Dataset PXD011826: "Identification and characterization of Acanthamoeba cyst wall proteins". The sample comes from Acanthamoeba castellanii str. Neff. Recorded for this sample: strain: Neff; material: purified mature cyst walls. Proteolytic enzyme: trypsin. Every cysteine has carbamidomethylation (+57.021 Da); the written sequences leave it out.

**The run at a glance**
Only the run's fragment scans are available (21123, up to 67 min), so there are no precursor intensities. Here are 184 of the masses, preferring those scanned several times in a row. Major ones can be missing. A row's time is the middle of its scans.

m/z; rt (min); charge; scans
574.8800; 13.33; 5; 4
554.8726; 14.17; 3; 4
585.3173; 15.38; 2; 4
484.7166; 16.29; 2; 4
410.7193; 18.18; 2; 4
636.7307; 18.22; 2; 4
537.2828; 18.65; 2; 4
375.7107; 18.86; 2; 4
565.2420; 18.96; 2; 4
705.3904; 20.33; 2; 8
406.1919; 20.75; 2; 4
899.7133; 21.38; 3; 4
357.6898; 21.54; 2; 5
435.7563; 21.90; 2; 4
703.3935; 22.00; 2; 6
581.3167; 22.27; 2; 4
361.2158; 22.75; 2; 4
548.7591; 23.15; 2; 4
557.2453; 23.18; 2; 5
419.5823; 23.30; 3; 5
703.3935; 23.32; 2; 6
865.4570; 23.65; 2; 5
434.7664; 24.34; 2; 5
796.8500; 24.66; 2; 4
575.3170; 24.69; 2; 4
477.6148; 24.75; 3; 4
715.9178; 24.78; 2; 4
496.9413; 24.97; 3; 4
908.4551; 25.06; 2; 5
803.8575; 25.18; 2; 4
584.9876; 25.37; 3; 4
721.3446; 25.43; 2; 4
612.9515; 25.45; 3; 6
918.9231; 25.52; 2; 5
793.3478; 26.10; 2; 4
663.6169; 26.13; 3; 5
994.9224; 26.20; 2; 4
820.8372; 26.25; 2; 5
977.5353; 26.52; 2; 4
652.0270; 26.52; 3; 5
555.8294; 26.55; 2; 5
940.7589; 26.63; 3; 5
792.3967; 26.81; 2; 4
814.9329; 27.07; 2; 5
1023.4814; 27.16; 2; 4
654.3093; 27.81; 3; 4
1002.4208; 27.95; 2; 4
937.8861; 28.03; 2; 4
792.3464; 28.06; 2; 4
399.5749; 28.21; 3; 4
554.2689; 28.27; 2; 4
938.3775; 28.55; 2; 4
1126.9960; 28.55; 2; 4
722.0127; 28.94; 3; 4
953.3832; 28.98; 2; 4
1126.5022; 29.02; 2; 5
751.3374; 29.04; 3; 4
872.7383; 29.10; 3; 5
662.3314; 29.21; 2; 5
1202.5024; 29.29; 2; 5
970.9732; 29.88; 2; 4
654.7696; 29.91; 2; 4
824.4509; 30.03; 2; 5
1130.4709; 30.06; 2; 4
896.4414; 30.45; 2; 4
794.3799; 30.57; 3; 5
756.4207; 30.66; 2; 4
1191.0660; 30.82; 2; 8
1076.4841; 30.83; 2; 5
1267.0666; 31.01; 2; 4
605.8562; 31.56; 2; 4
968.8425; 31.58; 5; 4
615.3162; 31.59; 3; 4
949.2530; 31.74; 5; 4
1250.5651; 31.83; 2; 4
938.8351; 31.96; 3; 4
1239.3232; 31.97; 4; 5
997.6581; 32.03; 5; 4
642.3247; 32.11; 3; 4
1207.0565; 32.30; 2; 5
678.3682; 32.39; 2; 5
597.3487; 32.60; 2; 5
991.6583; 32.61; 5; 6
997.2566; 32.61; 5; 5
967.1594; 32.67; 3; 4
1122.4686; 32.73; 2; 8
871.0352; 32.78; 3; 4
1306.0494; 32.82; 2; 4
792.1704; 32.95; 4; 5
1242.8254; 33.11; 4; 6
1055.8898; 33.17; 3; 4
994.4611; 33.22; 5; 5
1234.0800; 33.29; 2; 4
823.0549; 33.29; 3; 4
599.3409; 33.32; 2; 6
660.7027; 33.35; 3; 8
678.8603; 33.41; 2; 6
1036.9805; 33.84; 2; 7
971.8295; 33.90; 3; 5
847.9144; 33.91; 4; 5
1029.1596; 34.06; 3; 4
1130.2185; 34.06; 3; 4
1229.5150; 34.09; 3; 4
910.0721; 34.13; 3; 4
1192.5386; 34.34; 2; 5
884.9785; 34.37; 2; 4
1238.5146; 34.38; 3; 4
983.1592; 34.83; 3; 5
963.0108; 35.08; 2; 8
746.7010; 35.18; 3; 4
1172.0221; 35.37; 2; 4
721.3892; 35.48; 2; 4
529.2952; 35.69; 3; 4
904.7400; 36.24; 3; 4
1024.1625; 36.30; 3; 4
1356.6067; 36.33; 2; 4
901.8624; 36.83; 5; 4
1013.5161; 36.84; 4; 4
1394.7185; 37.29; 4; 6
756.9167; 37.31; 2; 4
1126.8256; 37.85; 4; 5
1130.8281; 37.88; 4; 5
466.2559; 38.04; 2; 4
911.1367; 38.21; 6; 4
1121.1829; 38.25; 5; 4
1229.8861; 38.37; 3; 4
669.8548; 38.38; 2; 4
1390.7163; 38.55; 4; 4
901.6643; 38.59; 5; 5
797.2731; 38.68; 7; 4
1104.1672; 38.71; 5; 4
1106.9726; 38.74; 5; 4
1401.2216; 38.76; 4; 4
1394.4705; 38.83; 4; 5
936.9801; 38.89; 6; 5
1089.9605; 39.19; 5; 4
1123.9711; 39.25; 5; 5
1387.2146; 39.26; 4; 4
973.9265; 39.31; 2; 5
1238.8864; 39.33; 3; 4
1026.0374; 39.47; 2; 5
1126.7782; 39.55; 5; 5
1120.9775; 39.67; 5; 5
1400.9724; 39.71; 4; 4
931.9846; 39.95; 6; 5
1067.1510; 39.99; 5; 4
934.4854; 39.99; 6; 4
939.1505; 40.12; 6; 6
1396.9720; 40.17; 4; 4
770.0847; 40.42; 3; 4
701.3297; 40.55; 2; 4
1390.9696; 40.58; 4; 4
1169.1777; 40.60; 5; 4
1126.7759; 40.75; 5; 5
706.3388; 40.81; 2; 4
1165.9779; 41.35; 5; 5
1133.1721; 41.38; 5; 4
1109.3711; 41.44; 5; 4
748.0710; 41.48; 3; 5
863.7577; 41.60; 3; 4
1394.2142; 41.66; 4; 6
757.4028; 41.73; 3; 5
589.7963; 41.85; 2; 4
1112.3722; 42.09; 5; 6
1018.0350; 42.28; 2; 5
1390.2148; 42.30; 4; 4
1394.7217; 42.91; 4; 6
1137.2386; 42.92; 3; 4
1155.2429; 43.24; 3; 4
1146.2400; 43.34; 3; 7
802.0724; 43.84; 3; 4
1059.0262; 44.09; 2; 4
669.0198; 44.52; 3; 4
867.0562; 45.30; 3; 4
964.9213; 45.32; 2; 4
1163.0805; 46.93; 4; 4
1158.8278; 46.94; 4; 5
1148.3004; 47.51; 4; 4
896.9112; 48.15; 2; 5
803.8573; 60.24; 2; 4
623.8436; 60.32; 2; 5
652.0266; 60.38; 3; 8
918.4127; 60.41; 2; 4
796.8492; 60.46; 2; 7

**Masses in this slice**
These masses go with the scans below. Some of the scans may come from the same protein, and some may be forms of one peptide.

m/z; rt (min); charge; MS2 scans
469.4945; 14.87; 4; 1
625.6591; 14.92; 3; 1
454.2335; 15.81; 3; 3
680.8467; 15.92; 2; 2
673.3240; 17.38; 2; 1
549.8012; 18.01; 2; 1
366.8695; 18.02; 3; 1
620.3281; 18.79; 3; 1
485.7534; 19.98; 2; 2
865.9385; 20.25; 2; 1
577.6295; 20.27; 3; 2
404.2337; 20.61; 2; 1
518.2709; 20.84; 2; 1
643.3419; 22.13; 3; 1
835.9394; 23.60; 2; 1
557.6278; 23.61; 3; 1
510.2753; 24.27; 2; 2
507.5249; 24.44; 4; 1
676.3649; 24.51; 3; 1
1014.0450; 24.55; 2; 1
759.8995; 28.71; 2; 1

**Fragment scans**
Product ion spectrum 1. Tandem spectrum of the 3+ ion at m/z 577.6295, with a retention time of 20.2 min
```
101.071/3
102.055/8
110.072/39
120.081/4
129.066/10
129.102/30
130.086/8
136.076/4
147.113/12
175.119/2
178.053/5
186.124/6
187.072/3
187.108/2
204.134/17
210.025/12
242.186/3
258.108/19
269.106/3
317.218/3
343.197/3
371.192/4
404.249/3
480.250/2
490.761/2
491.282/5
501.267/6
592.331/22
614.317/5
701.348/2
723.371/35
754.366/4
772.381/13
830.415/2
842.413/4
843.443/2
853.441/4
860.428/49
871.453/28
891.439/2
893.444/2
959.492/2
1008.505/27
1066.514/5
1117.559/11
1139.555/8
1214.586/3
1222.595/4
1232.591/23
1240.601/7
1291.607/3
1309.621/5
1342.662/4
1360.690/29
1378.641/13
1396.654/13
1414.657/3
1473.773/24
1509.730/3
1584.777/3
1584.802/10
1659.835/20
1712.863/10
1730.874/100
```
Fragment ions:
ion	m/z
y1	147.113
y2	204.134
y3	317.218
y4	404.249
y5	491.282
y6	592.331
y7	723.371
y8	860.428
y9	959.492
y9++	480.250
y11	1117.559
y12	1232.591
y13	1360.690
y14	1473.773
y16	1659.835
y16++	830.415
b2	129.066
b3	258.108
b4	371.192
b6	614.317
b7	701.348
b8	772.381
b9	871.453
b10	1008.505
b11	1139.555
b12	1240.601
b14	1414.657
b16	1584.777
y1-H2O	129.102
y1-NH3	130.086
y2-H2O	186.124
y2-NH3	187.108
y8-H2O	842.413
y12-H2O	1214.586
y13-H2O	1342.662
y15-H2O	1584.802
b8-H2O	754.366
b9-H2O	853.441
b12-H2O	1222.595
b13-H2O	1309.621
b14-H2O	1396.654
b15-H2O	1509.730
a2	101.071
a4	343.197
prec	1730.874
internal GE	187.072
internal LK	242.186
internal HM	269.106
imm E	102.055
imm H	110.072
Best match: AGELKDSAVHMTSSLGK
Reliability: 99%
Protein: Uncharacterized protein (ACA1_142840, L8HBI7)

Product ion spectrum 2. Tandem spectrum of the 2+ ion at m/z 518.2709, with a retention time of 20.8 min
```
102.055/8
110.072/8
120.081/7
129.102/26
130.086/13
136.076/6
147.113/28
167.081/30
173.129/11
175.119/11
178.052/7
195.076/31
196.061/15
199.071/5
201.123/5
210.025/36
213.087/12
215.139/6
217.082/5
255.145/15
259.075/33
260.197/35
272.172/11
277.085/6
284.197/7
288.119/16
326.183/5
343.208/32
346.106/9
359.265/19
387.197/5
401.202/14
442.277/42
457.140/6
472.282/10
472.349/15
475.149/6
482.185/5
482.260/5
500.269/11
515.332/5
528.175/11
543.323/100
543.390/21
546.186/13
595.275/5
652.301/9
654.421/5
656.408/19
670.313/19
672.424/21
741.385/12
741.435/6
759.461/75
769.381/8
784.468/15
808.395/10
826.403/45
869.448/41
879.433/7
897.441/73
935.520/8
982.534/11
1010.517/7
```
Fragment ions:
ion	m/z
y1	147.113
y2	260.197
y3	359.265
y4	472.349
y5	543.390
y6	672.424
y7	759.461
b2	277.085
y1-H2O	129.102
y1-NH3	130.086
y6-H2O	654.421
b2-CH4SO	213.087
b2-H2O	259.075
b3-H2O	346.106
b4-H2O	475.149
b5-H2O	546.186
a1	102.055
internal ALV	284.197
internal SEA	288.119
internal SEAL	401.202
Best match: EM(+15.99)SEALVLK
Reliability: 99%
Protein: Uncharacterized protein (ACA1_142840, L8HBI7)

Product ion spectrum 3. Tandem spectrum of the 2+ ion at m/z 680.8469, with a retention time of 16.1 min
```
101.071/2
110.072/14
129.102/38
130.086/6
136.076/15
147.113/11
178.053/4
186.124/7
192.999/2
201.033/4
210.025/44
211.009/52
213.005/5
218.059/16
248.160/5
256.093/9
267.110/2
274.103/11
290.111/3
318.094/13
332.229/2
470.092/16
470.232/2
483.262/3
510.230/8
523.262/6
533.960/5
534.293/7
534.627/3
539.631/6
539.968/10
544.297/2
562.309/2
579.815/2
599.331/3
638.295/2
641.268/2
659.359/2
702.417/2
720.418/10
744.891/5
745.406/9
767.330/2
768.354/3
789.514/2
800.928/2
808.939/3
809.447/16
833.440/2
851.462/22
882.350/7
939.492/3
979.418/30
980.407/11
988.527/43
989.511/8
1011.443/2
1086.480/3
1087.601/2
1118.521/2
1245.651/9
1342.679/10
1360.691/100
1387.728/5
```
Fragment ions:
ion	m/z
y1	147.113
y3	332.229
y7	720.418
y8	851.462
y9	988.527
y10	1087.601
y10++	544.297
y11++	579.815
y12	1245.651
b3	274.103
b5	510.230
b6	641.268
b11	1086.480
y1-H2O	129.102
y1-NH3	130.086
y7-H2O	702.417
y8-H2O	833.440
b3-H2O	256.093
b10-H2O	1011.443
prec	1360.691
imm H	110.072
Best match: DSAVHMTSSLGKK
Reliability: 99%
Protein: Uncharacterized protein (ACA1_142840, L8HBI7)

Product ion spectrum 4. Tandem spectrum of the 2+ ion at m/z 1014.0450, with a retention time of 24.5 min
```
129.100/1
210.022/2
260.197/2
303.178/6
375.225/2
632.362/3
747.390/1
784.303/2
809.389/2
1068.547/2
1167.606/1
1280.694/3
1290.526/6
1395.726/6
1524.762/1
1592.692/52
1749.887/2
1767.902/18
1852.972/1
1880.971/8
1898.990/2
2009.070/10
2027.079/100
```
Fragment ions:
ion	m/z
y2	260.197
y3	375.225
y5	632.362
y6	747.390
b12	1068.547
b13	1167.606
b14	1280.694
b15	1395.726
b16	1524.762
b18	1767.902
b19	1880.971
b10-NH3	809.389
b18-H2O	1749.887
a19	1852.972
prec	2027.079
Best match: GGAGALGADRIEVIDEKDLK
Reliability: 90%
Protein: Uncharacterized protein (ACA1_142840, L8HBI7)

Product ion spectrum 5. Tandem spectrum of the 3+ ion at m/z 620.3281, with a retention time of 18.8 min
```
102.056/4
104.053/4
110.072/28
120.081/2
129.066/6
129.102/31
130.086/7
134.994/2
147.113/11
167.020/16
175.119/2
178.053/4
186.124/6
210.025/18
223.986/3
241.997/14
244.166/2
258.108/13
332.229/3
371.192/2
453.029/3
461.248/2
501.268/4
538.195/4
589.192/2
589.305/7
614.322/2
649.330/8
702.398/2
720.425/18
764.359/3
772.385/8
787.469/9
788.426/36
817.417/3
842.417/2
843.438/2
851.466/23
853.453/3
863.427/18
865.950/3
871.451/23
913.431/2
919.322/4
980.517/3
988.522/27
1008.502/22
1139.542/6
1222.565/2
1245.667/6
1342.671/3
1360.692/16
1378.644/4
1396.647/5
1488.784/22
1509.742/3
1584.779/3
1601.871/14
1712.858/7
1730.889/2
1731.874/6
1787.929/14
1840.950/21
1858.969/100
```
Against scan 1, the neutral mass is about 128.10 Da heavier. Recurring here: that scan's b4, b6, b8, b9, b10, b11, b16 and y1. Shifted by that mass: that scan's y2 to 332.229 (y3 here), y6 to 720.425 (y7 here), y7 to 851.466 (y8 here), y8 to 988.522 (y9 here), y11 to 1245.667 (y12 here).
Fragment ions:
ion	m/z
y1	147.113
y3	332.229
y7	720.425
y8	851.466
y9	988.522
y12	1245.667
y13	1360.692
y14	1488.784
y15	1601.871
y16++	865.950
y17	1787.929
b2	129.066
b3	258.108
b4	371.192
b6	614.322
b8	772.385
b9	871.451
b10	1008.502
b11	1139.542
b16	1584.779
b17	1712.858
y1-H2O	129.102
y1-NH3	130.086
y13-H2O	1342.671
b14-H2O	1396.647
b15-H2O	1509.742
a10	980.517
prec	1858.969
internal GK	186.124
imm E	102.056
imm M	104.053
imm H	110.072
Best match: AGELKDSAVHMTSSLGKK
Reliability: 99%
Protein: Uncharacterized protein (ACA1_142840, L8HBI7)

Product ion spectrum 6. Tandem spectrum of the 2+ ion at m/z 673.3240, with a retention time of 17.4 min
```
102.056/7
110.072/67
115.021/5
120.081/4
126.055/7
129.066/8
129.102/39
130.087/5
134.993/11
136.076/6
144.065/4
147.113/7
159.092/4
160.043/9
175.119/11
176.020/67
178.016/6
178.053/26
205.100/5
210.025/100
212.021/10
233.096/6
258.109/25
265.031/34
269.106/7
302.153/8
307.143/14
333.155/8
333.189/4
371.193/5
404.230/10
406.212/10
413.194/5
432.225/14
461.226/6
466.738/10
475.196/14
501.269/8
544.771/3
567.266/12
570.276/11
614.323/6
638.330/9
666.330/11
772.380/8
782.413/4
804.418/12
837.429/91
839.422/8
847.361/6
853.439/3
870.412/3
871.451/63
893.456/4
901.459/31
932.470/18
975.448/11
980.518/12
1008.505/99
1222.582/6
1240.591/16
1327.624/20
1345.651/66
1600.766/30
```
Compared with scan 1, this peptide measures about 385.23 Da lighter. Shared peaks include that scan's b2, b3, b4, b6, b8, b9, b10 and b12. Moved by the same mass: scan 1's y8 to 475.196 (y4 here), y12 to 847.361 (y8 here), y13 to 975.448 (y9 here).
Fragment ions:
ion	m/z
y4	475.196
y8	847.361
y9	975.448
y10++	544.771
b2	129.066
b3	258.109
b4	371.193
b6	614.323
b8	772.380
b9	871.451
b10	1008.505
b11++	570.276
b12	1240.591
b9-H2O	853.439
b12-H2O	1222.582
a10	980.518
imm E	102.056
imm H	110.072
Best match: AGELKDSAVHMTS
Reliability: 99%
Protein: Uncharacterized protein (ACA1_142840, L8HBI7)

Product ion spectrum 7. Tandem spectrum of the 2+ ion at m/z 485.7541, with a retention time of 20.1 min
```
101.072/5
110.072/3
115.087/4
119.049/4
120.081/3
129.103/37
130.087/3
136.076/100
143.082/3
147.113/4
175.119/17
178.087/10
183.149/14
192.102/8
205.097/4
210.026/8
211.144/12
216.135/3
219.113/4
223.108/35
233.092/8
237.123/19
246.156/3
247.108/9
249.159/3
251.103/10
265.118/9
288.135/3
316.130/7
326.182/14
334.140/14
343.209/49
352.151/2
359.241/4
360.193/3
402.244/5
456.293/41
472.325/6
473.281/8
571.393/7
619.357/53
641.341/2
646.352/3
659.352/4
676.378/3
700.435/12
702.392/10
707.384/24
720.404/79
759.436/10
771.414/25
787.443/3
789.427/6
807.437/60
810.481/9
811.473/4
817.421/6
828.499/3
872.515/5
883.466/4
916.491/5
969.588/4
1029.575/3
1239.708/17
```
Fragment ions:
ion	m/z
y1	175.119
y2	246.156
y3	343.209
y4	456.293
y5	619.357
y6	720.404
y7	807.437
b2	251.103
b3	352.151
y3-NH3	326.182
y6-H2O	702.392
y7-H2O	789.427
b2-H2O	233.092
b3-H2O	334.140
a2	223.108
internal LP-CO	183.149
internal LP	211.144
internal TY-CO	237.123
internal TY-H2O	247.108
internal TY	265.118
imm Y	136.076
Best match: YSTYLPAR
Reliability: 99%
Protein: Uncharacterized protein (ACA1_142840, L8HBI7)

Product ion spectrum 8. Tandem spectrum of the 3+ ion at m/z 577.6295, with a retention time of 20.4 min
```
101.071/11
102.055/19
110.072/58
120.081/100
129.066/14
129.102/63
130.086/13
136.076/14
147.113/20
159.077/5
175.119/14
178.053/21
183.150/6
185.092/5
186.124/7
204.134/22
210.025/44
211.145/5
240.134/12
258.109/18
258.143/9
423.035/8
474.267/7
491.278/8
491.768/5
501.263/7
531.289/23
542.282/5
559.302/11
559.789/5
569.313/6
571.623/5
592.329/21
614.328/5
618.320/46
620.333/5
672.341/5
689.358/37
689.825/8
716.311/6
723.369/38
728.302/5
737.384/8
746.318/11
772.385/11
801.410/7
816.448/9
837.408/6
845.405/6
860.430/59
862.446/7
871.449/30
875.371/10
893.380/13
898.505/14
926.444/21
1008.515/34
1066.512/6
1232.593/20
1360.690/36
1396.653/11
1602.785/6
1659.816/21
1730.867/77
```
The same precursor as scan 1 and at about the same time. The peaks in common include scan 1's y1, y2, y5, y6, y7, y8, y12 and y13.
Fragment ions:
ion	m/z
y1	147.113
y2	204.134
y5	491.278
y6	592.329
y7	723.369
y8	860.430
y12	1232.593
y13	1360.690
y14++	737.384
b2	129.066
b3	258.109
b8	772.385
b9	871.449
b10	1008.515
y1-H2O	129.102
y1-NH3	130.086
y2-H2O	186.124
y13-NH3++	672.341
b14-H2O	1396.653
a2	101.071
prec-H2O+++	571.623
prec	1730.867
internal SA	159.077
internal SAV-H2O	240.134
internal SAV	258.143
imm E	102.055
imm H	110.072
Best match: AGELKDSAVHMTSSLGK
Reliability: 99%
Protein: Uncharacterized protein (ACA1_142840, L8HBI7)

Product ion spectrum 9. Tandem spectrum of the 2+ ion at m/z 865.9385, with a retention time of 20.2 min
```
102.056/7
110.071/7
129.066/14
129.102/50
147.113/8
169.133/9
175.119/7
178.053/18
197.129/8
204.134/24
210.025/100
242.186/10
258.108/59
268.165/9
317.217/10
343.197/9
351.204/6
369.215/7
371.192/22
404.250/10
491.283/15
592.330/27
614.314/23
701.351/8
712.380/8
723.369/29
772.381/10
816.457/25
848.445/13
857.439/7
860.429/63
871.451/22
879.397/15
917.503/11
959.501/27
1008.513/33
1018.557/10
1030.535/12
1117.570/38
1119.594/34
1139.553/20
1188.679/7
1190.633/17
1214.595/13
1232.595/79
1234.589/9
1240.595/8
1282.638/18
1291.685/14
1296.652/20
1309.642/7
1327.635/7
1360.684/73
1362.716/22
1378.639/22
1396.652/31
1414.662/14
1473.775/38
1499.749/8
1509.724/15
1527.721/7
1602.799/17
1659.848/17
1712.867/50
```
Same neutral mass as scan 1, in a different charge state and at about the same time. Recurring here: that scan's y7, y8, y9, y11, y12, y13, y14 and y16.
Fragment ions:
ion	m/z
y1	147.113
y2	204.134
y3	317.217
y4	404.250
y5	491.283
y6	592.330
y7	723.369
y8	860.429
y9	959.501
y10	1030.535
y11	1117.570
y12	1232.595
y13	1360.684
y14	1473.775
y16	1659.848
b2	129.066
b3	258.108
b4	371.192
b6	614.314
b7	701.351
b8	772.381
b9	871.451
b10	1008.513
b11	1139.553
b12	1240.595
b13	1327.635
b14	1414.662
y1-H2O	129.102
y12-H2O	1214.595
b14-H2O	1396.652
b15-H2O	1509.724
a4	343.197
internal LK	242.186
imm E	102.056
imm H	110.071
Best match: AGELKDSAVHMTSSLGK
Reliability: 99%
Protein: Uncharacterized protein (ACA1_142840, L8HBI7)

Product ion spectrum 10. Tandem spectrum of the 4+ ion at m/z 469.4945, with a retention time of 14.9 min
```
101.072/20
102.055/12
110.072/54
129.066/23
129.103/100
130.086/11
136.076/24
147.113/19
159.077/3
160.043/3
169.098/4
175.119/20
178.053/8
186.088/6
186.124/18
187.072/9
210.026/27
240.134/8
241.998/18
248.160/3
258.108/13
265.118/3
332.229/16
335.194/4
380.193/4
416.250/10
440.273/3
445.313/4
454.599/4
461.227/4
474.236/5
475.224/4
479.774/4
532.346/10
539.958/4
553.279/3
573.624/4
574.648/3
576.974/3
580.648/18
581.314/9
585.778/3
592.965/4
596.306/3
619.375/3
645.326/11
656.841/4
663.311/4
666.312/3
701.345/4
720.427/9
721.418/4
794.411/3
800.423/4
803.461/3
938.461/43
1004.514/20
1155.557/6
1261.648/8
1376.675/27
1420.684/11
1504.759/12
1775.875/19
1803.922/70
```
Relative to scan 5, the neutral mass is about 15.99 Da heavier. Recurring here: that scan's b2, b3, y1, y3 and y7. Shifted by that mass: that scan's y9 to 1004.514, y12 to 1261.648, y13 to 1376.675, y14 to 1504.759, y17 to 1803.922.
Fragment ions:
ion	m/z
y1	147.113
y3	332.229
y4	445.313
y5	532.346
y6	619.375
y7	720.427
y9	1004.514
y12	1261.648
y13	1376.675
y14	1504.759
y15+++	539.958
y17	1803.922
b2	129.066
b3	258.108
b7	701.345
b11	1155.557
y1-H2O	129.103
y1-NH3	130.086
y8-CH4SO	803.461
y15-H2O++	800.423
b6-H2O	596.306
b13-H2O++	663.311
a2	101.072
internal SA	159.077
internal GK	186.124
internal GE	187.072
imm E	102.055
imm H	110.072
Best match: AGELKDSAVHM(+15.99)TSSLGKK
Reliability: 99%
Protein: Uncharacterized protein (ACA1_142840, L8HBI7)

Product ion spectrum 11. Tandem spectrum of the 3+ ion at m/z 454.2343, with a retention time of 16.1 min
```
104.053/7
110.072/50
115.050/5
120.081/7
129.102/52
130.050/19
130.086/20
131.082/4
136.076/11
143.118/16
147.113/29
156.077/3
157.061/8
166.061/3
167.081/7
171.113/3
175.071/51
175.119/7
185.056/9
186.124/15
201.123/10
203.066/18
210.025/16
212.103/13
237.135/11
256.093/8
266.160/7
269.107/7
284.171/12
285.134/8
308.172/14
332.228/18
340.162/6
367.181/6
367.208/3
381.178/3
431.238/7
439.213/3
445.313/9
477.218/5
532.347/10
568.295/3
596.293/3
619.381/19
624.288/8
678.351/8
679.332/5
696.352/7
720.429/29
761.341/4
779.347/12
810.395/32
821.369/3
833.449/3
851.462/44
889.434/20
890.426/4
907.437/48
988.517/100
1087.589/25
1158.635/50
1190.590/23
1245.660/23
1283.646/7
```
Same neutral mass as scan 3, at another charge and at about the same time. Shared peaks include scan 3's y1, y3, y7, y8, y9, y10 and y12.
Fragment ions:
ion	m/z
y1	147.113
y3	332.228
y4	445.313
y5	532.347
y6	619.381
y7	720.429
y8	851.462
y9	988.517
y10	1087.589
y11	1158.635
y12	1245.660
b2	203.066
y1-H2O	129.102
y1-NH3	130.086
y8-H2O	833.449
b2-H2O	185.056
b3-H2O	256.093
a2	175.071
internal AV-CO	143.118
internal AV	171.113
internal GK	186.124
internal SL	201.123
internal VH	237.135
internal HM	269.107
internal AVH	308.172
internal AVHM	439.213
imm M	104.053
imm H	110.072
Best match: DSAVHMTSSLGKK
Reliability: 99%
Protein: Uncharacterized protein (ACA1_142840, L8HBI7)

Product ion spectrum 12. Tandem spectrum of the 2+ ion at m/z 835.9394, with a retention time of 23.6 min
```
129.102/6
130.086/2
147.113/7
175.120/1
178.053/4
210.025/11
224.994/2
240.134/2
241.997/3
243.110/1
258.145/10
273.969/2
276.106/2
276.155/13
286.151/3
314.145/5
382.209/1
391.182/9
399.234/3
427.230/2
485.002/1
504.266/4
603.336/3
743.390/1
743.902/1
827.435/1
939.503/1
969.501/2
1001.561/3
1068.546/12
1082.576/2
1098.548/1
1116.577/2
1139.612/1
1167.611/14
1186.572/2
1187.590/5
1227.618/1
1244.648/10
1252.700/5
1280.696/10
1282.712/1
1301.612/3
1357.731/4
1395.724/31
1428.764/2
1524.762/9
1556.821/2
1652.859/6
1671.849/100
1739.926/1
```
Compared with scan 4, the neutral mass is about 356.21 Da lighter. The peaks in common include that scan's b12, b13, b14, b15 and b16. Moved by the same mass: that scan's y5 to 276.155 (y2 here), y6 to 391.182 (y3 here).
Fragment ions:
ion	m/z
y1	147.113
y2	276.155
y3	391.182
y4	504.266
y5	603.336
y8	1001.561
y11	1244.648
y12	1357.731
y13	1428.764
y15	1556.821
b4	243.110
b5	314.145
b6	427.230
b11	939.503
b12	1068.546
b13	1167.611
b14	1280.696
b15	1395.724
b16	1524.762
y1-H2O	129.102
y1-NH3	130.086
y2-H2O	258.145
y11-NH3	1227.618
a5	286.151
a6	399.234
a13	1139.612
a14	1252.700
Best match: GGAGALGADRIEVIDEK
Reliability: 99%
Protein: Uncharacterized protein (ACA1_142840, L8HBI7)

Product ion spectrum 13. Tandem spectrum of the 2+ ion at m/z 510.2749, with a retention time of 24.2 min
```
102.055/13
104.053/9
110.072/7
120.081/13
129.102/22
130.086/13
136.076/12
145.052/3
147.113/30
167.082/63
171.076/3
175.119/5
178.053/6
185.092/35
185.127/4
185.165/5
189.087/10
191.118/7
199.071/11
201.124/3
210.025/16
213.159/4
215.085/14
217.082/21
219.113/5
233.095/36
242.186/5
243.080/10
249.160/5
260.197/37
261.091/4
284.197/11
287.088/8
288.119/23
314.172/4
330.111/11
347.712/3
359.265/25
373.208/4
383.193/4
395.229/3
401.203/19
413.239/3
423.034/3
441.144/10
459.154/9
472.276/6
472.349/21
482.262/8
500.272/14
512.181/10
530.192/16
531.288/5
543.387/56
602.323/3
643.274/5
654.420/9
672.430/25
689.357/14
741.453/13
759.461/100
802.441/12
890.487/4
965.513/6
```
Relative to scan 2, this peptide measures about 15.99 Da lighter. The peaks in common include scan 2's y1, y2, y3, y4, y5, y6 and y7. Moved by the same mass: scan 2's b2 to 261.091.
Fragment ions:
ion	m/z
y1	147.113
y2	260.197
y3	359.265
y4	472.349
y5	543.387
y6	672.430
y7	759.461
b2	261.091
y1-H2O	129.102
y1-NH3	130.086
y2-H2O	242.186
y6-H2O	654.420
y7-H2O	741.453
b2-H2O	243.080
b3-H2O	330.111
b4-H2O	459.154
b5-H2O	530.192
b6-H2O	643.274
a1	102.055
a2	233.095
internal AL	185.127
internal LV-CO	185.165
internal SE-CO	189.087
internal SE-H2O	199.071
internal LV	213.159
internal SE	217.082
internal ALV	284.197
internal SEA	288.119
internal EAL	314.172
internal SEAL	401.203
internal EALV	413.239
imm M	104.053
Best match: EMSEALVLK
Reliability: 99%
Protein: Uncharacterized protein (ACA1_142840, L8HBI7)

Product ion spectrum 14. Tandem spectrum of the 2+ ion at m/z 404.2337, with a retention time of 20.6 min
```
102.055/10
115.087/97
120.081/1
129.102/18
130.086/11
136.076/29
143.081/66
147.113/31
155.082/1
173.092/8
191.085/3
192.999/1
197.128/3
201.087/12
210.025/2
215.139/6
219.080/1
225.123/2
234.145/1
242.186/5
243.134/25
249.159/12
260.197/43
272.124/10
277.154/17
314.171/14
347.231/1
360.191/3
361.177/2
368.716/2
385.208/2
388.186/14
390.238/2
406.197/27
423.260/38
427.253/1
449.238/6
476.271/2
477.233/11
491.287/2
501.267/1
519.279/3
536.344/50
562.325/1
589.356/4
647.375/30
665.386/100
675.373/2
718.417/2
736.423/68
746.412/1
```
Fragment ions:
ion	m/z
y1	147.113
y2	260.197
y3	423.260
y4	536.344
y5	665.386
y6	736.423
y6++	368.716
b2	143.081
b3	272.124
b4	385.208
y1-H2O	129.102
y1-NH3	130.086
y2-H2O	242.186
y5-H2O	647.375
y6-H2O	718.417
a2	115.087
internal AE-CO	173.092
internal AE	201.087
internal EL-CO	215.139
internal EL-H2O	225.123
internal EL	243.134
internal LY-CO	249.159
internal LY	277.154
internal AEL	314.171
internal ELY-H2O	388.186
internal LYL	390.238
internal ELY	406.197
internal AELY	477.233
internal ELYL	519.279
imm E	102.055
imm Y	136.076
Best match: AAELYLK
Reliability: 99%
Protein: Uncharacterized protein (ACA1_142840, L8HBI7)

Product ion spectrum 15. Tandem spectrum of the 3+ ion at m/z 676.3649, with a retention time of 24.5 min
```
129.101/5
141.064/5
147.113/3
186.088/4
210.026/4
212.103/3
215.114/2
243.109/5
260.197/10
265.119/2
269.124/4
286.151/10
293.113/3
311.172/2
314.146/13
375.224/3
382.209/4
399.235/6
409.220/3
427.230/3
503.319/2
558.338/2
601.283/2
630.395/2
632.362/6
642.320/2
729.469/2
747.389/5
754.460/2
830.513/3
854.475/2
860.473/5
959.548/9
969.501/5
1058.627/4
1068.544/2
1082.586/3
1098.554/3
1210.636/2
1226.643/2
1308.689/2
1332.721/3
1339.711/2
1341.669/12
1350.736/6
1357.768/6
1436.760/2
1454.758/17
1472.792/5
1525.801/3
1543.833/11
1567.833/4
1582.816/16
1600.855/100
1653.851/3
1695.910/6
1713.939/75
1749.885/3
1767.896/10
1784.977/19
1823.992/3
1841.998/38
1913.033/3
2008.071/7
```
The same neutral mass as scan 4, in a different charge state and at about the same time. Shared peaks include that scan's b12, b18, y2, y3, y5 and y6.
Fragment ions:
ion	m/z
y1	147.113
y2	260.197
y3	375.224
y4	503.319
y5	632.362
y6	747.389
y7	860.473
y8	959.548
y11	1357.768
y12	1472.792
y13	1543.833
y14	1600.855
y15	1713.939
y16	1784.977
y17	1841.998
y18	1913.033
b3	186.088
b4	243.109
b5	314.146
b6	427.230
b12	1068.544
b18	1767.896
y1-H2O	129.101
y17-H2O	1823.992
b6-H2O	409.220
b18-H2O	1749.885
a4	215.114
a5	286.151
a6	399.235
Best match: GGAGALGADRIEVIDEKDLK
Reliability: 99%
Protein: Uncharacterized protein (ACA1_142840, L8HBI7)

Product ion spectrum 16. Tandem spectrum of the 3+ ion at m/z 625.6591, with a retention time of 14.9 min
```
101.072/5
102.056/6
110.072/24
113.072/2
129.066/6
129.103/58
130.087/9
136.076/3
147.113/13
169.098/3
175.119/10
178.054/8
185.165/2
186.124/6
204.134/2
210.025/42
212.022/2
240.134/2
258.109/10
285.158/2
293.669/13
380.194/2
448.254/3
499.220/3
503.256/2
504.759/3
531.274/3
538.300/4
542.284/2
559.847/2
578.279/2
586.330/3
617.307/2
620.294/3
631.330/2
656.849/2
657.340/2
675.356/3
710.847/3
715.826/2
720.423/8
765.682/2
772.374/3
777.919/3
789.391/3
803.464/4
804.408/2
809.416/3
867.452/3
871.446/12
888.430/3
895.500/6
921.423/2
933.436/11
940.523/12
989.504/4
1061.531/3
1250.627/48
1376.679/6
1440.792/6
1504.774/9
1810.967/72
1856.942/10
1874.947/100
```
The same neutral mass as scan 10, at another charge and at about the same time. Shared peaks include that scan's b2, b3, y1, y7, y13 and y14.
Fragment ions:
ion	m/z
y1	147.113
y7	720.423
y8	867.452
y12++	631.330
y13	1376.679
y14	1504.774
b2	129.066
b3	258.109
b8	772.374
b9	871.446
b10++	504.759
b11++	578.279
b14++	715.826
y1-H2O	129.103
y1-NH3	130.087
y8-CH4SO	803.464
y9-CH4SO	940.523
b12-NH3++	620.294
a2	101.072
prec	1874.947
imm E	102.056
imm H	110.072
Best match: AGELKDSAVHM(+15.99)TSSLGKK
Reliability: 99%
Protein: Uncharacterized protein (ACA1_142840, L8HBI7)

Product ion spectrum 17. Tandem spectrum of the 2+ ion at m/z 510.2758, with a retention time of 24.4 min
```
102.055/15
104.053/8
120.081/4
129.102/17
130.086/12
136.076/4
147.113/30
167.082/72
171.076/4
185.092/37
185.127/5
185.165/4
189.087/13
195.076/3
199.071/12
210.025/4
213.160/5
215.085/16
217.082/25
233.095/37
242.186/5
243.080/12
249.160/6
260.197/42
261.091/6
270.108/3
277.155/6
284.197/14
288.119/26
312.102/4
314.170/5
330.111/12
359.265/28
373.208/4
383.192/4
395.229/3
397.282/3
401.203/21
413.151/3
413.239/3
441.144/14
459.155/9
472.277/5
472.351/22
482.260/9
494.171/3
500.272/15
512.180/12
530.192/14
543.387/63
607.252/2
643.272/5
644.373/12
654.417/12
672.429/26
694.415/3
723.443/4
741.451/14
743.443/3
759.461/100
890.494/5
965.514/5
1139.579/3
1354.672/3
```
Same precursor as scan 13 and at about the same time. Shared peaks include scan 13's b2, y1, y2, y3, y4, y5, y6 and y7.
Fragment ions:
ion	m/z
y1	147.113
y2	260.197
y3	359.265
y4	472.351
y5	543.387
y6	672.429
y7	759.461
y8	890.494
b2	261.091
y1-H2O	129.102
y1-NH3	130.086
y2-H2O	242.186
y6-H2O	654.417
y7-H2O	741.451
b2-H2O	243.080
b3-H2O	330.111
b4-H2O	459.155
b5-H2O	530.192
b6-H2O	643.272
a1	102.055
a2	233.095
internal AL	185.127
internal LV-CO	185.165
internal SE-CO	189.087
internal SE-H2O	199.071
internal LV	213.160
internal SE	217.082
internal SEA-H2O	270.108
internal ALV	284.197
internal SEA	288.119
internal EAL	314.170
internal ALVL	397.282
internal SEAL	401.203
internal EALV	413.239
imm M	104.053
Best match: EMSEALVLK
Reliability: 99%
Protein: Uncharacterized protein (ACA1_142840, L8HBI7)

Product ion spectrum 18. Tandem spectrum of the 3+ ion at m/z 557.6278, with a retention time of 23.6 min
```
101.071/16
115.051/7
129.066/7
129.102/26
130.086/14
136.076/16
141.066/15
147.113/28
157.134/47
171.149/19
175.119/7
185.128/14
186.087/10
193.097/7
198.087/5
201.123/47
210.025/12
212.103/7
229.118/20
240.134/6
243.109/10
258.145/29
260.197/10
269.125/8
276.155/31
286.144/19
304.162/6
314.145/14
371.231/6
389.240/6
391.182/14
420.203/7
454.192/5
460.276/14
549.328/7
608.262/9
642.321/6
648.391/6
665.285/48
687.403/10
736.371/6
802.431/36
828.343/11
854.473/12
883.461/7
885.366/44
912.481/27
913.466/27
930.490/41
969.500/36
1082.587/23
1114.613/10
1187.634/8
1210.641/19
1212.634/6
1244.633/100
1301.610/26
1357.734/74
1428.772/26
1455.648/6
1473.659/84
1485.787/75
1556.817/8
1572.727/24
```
Same neutral mass as scan 12, in a different charge state and at about the same time. Recurring here: scan 12's b4, b5, y1, y2, y3, y12, y13 and y15.
Fragment ions:
ion	m/z
y1	147.113
y2	276.155
y3	391.182
y10	1187.634
y12	1357.734
y13	1428.772
y14	1485.787
y15	1556.817
b2	115.051
b3	186.087
b4	243.109
b5	314.145
y1-H2O	129.102
y1-NH3	130.086
y2-H2O	258.145
Best match: GGAGALGADRIEVIDEK
Reliability: 99%
Protein: Uncharacterized protein (ACA1_142840, L8HBI7)
Looks chimeric with: DLGYGGMGMGR [z=2] - y1 175.119, b2 229.118, y4 420.203, y6 608.262, y7 665.285, y8 828.343, y9 885.366

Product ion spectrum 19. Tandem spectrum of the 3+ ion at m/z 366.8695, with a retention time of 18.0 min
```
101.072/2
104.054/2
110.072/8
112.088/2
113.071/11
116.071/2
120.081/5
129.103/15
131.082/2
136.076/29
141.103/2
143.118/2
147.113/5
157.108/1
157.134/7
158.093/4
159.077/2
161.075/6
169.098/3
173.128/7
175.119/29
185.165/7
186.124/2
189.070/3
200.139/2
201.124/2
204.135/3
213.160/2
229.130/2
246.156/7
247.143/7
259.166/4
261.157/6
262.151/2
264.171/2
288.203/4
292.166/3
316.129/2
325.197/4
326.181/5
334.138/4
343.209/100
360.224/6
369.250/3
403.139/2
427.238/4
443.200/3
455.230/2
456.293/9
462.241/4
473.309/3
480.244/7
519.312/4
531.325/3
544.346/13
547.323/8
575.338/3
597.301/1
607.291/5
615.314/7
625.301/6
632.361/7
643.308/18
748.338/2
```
Relative to scan 7, the neutral mass is about 128.09 Da heavier. Recurring here: that scan's y1, y2, y3 and y4. Moved by the same mass: scan 7's b3 to 480.244 (b4 here).
Fragment ions:
ion	m/z
y1	175.119
y2	246.156
y3	343.209
y4	456.293
b2	292.166
b4	480.244
b5	643.308
y1-H2O	157.108
y1-NH3	158.093
y2-NH3	229.130
y3-H2O	325.197
y3-NH3	326.181
b5-H2O	625.301
a2	264.171
a5	615.314
internal PA-CO	141.103
internal PA	169.098
imm R-NH3	112.088
imm Y	136.076
Best match: KYSTYLPAR
Reliability: 99%
Protein: Uncharacterized protein (ACA1_142840, L8HBI7)

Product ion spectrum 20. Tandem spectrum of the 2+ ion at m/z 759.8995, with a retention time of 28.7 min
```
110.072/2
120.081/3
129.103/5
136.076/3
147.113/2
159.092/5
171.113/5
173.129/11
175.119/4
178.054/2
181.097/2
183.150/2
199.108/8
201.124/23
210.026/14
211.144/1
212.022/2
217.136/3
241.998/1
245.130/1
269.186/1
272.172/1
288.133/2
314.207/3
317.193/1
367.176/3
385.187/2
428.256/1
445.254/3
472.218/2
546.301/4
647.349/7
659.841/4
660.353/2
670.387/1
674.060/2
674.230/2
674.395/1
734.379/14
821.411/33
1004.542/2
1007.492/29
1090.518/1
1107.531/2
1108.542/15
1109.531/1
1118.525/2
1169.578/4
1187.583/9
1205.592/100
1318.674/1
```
Fragment ions:
ion	m/z
y1	175.119
y3	317.193
y5	445.254
y6	546.301
y7	647.349
y8	734.379
y9	821.411
y10	1007.492
y11	1108.542
y12	1205.592
y13	1318.674
y13++	659.841
b2	201.124
b3	314.207
y11-H2O	1090.518
y12-H2O	1187.583
a2	173.129
internal PT-CO	171.113
internal PT-H2O	181.097
internal LP-CO	183.150
internal PT	199.108
internal LP	211.144
internal TW	288.133
internal PTW-H2O	367.176
internal PTW	385.187
internal PTWS	472.218
imm W	159.092
Best match: SLLPTWSSTTGAAAR
Reliability: 99%
Protein: Uncharacterized protein (ACA1_142840, L8HBI7)

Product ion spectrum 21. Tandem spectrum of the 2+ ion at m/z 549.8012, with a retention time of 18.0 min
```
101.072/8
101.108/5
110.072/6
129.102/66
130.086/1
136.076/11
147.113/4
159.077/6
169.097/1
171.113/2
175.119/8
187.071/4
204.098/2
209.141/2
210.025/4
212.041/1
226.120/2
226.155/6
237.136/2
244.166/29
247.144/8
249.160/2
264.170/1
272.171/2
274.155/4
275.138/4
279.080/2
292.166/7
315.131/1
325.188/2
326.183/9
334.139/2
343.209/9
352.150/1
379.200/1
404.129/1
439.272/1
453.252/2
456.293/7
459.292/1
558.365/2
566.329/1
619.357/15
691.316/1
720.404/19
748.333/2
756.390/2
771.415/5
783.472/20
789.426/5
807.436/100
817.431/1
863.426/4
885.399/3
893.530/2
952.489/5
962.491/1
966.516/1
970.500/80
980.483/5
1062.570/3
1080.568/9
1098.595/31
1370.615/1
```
Same neutral mass as scan 19, at another charge and at about the same time. Recurring here: scan 19's b2, y1, y3 and y4.
Fragment ions:
ion	m/z
y1	175.119
y3	343.209
y4	456.293
y5	619.357
y6	720.404
y7	807.436
y8	970.500
b2	292.166
b3	379.200
b6	756.390
y3-NH3	326.183
y7-H2O	789.426
y8-H2O	952.489
b2-H2O	274.155
b2-NH3	275.138
a1	101.108
a2	264.170
prec	1098.595
internal PA	169.097
internal YST-H2O	334.139
internal YST	352.150
imm Y	136.076
Best match: KYSTYLPAR
Reliability: 99%
Protein: Uncharacterized protein (ACA1_142840, L8HBI7)

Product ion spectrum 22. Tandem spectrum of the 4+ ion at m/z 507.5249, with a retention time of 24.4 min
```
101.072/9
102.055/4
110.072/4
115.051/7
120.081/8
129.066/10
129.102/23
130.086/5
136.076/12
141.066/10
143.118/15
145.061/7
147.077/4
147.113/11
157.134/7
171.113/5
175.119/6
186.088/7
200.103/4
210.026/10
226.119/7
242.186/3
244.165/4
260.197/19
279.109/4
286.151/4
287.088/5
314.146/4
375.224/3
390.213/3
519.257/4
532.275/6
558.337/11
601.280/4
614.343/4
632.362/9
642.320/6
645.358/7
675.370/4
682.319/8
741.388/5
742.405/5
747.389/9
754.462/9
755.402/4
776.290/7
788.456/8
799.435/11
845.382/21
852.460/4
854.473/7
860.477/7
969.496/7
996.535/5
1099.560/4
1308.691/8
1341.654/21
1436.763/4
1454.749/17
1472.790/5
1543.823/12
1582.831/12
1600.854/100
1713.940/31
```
Same neutral mass as scan 15, at another charge and at about the same time. Shared peaks include scan 15's y3, y5, y6, y7, y12, y13, y14 and y15.
Fragment ions:
ion	m/z
y1	147.113
y2	260.197
y3	375.224
y5	632.362
y6	747.389
y7	860.477
y12	1472.790
y13	1543.823
y14	1600.854
y15	1713.940
b2	115.051
b3	186.088
b5	314.146
y1-H2O	129.102
y1-NH3	130.086
y2-H2O	242.186
y14-H2O	1582.831
a5	286.151
internal GA-CO	101.072
internal GA	129.066
internal LG-CO	143.118
internal LG	171.113
internal AGA	200.103
imm E	102.055
Best match: GGAGALGADRIEVIDEKDLK
Reliability: 99%
Protein: Uncharacterized protein (ACA1_142840, L8HBI7)

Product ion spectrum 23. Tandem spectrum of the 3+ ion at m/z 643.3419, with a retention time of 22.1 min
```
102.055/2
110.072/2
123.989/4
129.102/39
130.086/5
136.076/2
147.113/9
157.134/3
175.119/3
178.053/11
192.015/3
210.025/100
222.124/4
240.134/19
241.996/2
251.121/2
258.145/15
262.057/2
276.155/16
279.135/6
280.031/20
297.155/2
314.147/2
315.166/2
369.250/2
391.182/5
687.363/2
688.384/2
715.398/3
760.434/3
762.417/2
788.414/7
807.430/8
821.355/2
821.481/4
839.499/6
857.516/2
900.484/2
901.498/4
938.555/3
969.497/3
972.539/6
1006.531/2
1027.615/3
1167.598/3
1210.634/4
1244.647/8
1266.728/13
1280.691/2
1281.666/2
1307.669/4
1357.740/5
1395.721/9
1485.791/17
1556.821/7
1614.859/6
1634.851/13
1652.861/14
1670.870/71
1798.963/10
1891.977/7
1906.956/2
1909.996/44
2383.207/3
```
Relative to scan 12, the neutral mass is about 257.14 Da heavier. Shared peaks include scan 12's y1, y2, y3, y11, y12 and y15. Shifted by that mass: scan 12's b15 to 1652.861 (b17 here).
Fragment ions:
ion	m/z
y1	147.113
y2	276.155
y3	391.182
y11	1244.647
y12	1357.740
y14	1485.791
y15	1556.821
y16++	807.430
y17	1670.870
y18	1798.963
b2	258.145
b3	315.166
b17	1652.861
y1-H2O	129.102
y1-NH3	130.086
b2-H2O	240.134
b3-H2O	297.155
b14-H2O	1307.669
b17-H2O	1634.851
a1	102.055
Best match: EKGGAGALGADRIEVIDEK
Reliability: 99%
Protein: Uncharacterized protein (ACA1_142840, L8HBI7)

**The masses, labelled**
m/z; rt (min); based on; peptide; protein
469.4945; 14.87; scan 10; AGELKDSAVHM(+15.99)TSSLGKK; Uncharacterized protein (L8HBI7)
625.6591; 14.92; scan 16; AGELKDSAVHM(+15.99)TSSLGKK; Uncharacterized protein (L8HBI7)
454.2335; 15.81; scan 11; DSAVHMTSSLGKK; Uncharacterized protein (L8HBI7)
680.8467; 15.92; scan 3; DSAVHMTSSLGKK; Uncharacterized protein (L8HBI7)
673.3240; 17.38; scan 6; AGELKDSAVHMTS; Uncharacterized protein (L8HBI7)
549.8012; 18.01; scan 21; KYSTYLPAR; Uncharacterized protein (L8HBI7)
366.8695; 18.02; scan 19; KYSTYLPAR; Uncharacterized protein (L8HBI7)
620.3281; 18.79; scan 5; AGELKDSAVHMTSSLGKK; Uncharacterized protein (L8HBI7)
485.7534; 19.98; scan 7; YSTYLPAR; Uncharacterized protein (L8HBI7)
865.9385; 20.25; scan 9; AGELKDSAVHMTSSLGK; Uncharacterized protein (L8HBI7)
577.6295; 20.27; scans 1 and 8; AGELKDSAVHMTSSLGK; Uncharacterized protein (L8HBI7)
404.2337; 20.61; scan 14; AAELYLK; Uncharacterized protein (L8HBI7)
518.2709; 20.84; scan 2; EM(+15.99)SEALVLK; Uncharacterized protein (L8HBI7)
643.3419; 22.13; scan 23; EKGGAGALGADRIEVIDEK; Uncharacterized protein (L8HBI7)
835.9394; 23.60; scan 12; GGAGALGADRIEVIDEK; Uncharacterized protein (L8HBI7)
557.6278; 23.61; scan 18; GGAGALGADRIEVIDEK; Uncharacterized protein (L8HBI7)
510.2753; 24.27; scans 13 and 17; EMSEALVLK; Uncharacterized protein (L8HBI7)
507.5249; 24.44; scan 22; GGAGALGADRIEVIDEKDLK; Uncharacterized protein (L8HBI7)
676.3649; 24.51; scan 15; GGAGALGADRIEVIDEKDLK; Uncharacterized protein (L8HBI7)
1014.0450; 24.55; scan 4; GGAGALGADRIEVIDEKDLK; Uncharacterized protein (L8HBI7)
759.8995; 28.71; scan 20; SLLPTWSSTTGAAAR; Uncharacterized protein (L8HBI7)

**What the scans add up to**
- Scans 1, 2, 3, 4, 5, 6, 7, 8, 9, 10, 11, 12, 13, 14, 15, 16, 17, 18, 19, 20, 21, 22 and 23: 12 peptides of Uncharacterized protein (ACA1_142840, L8HBI7). These scans cover residues 161-182, 200-214, 229-263 and 307-313 of its 452 residues.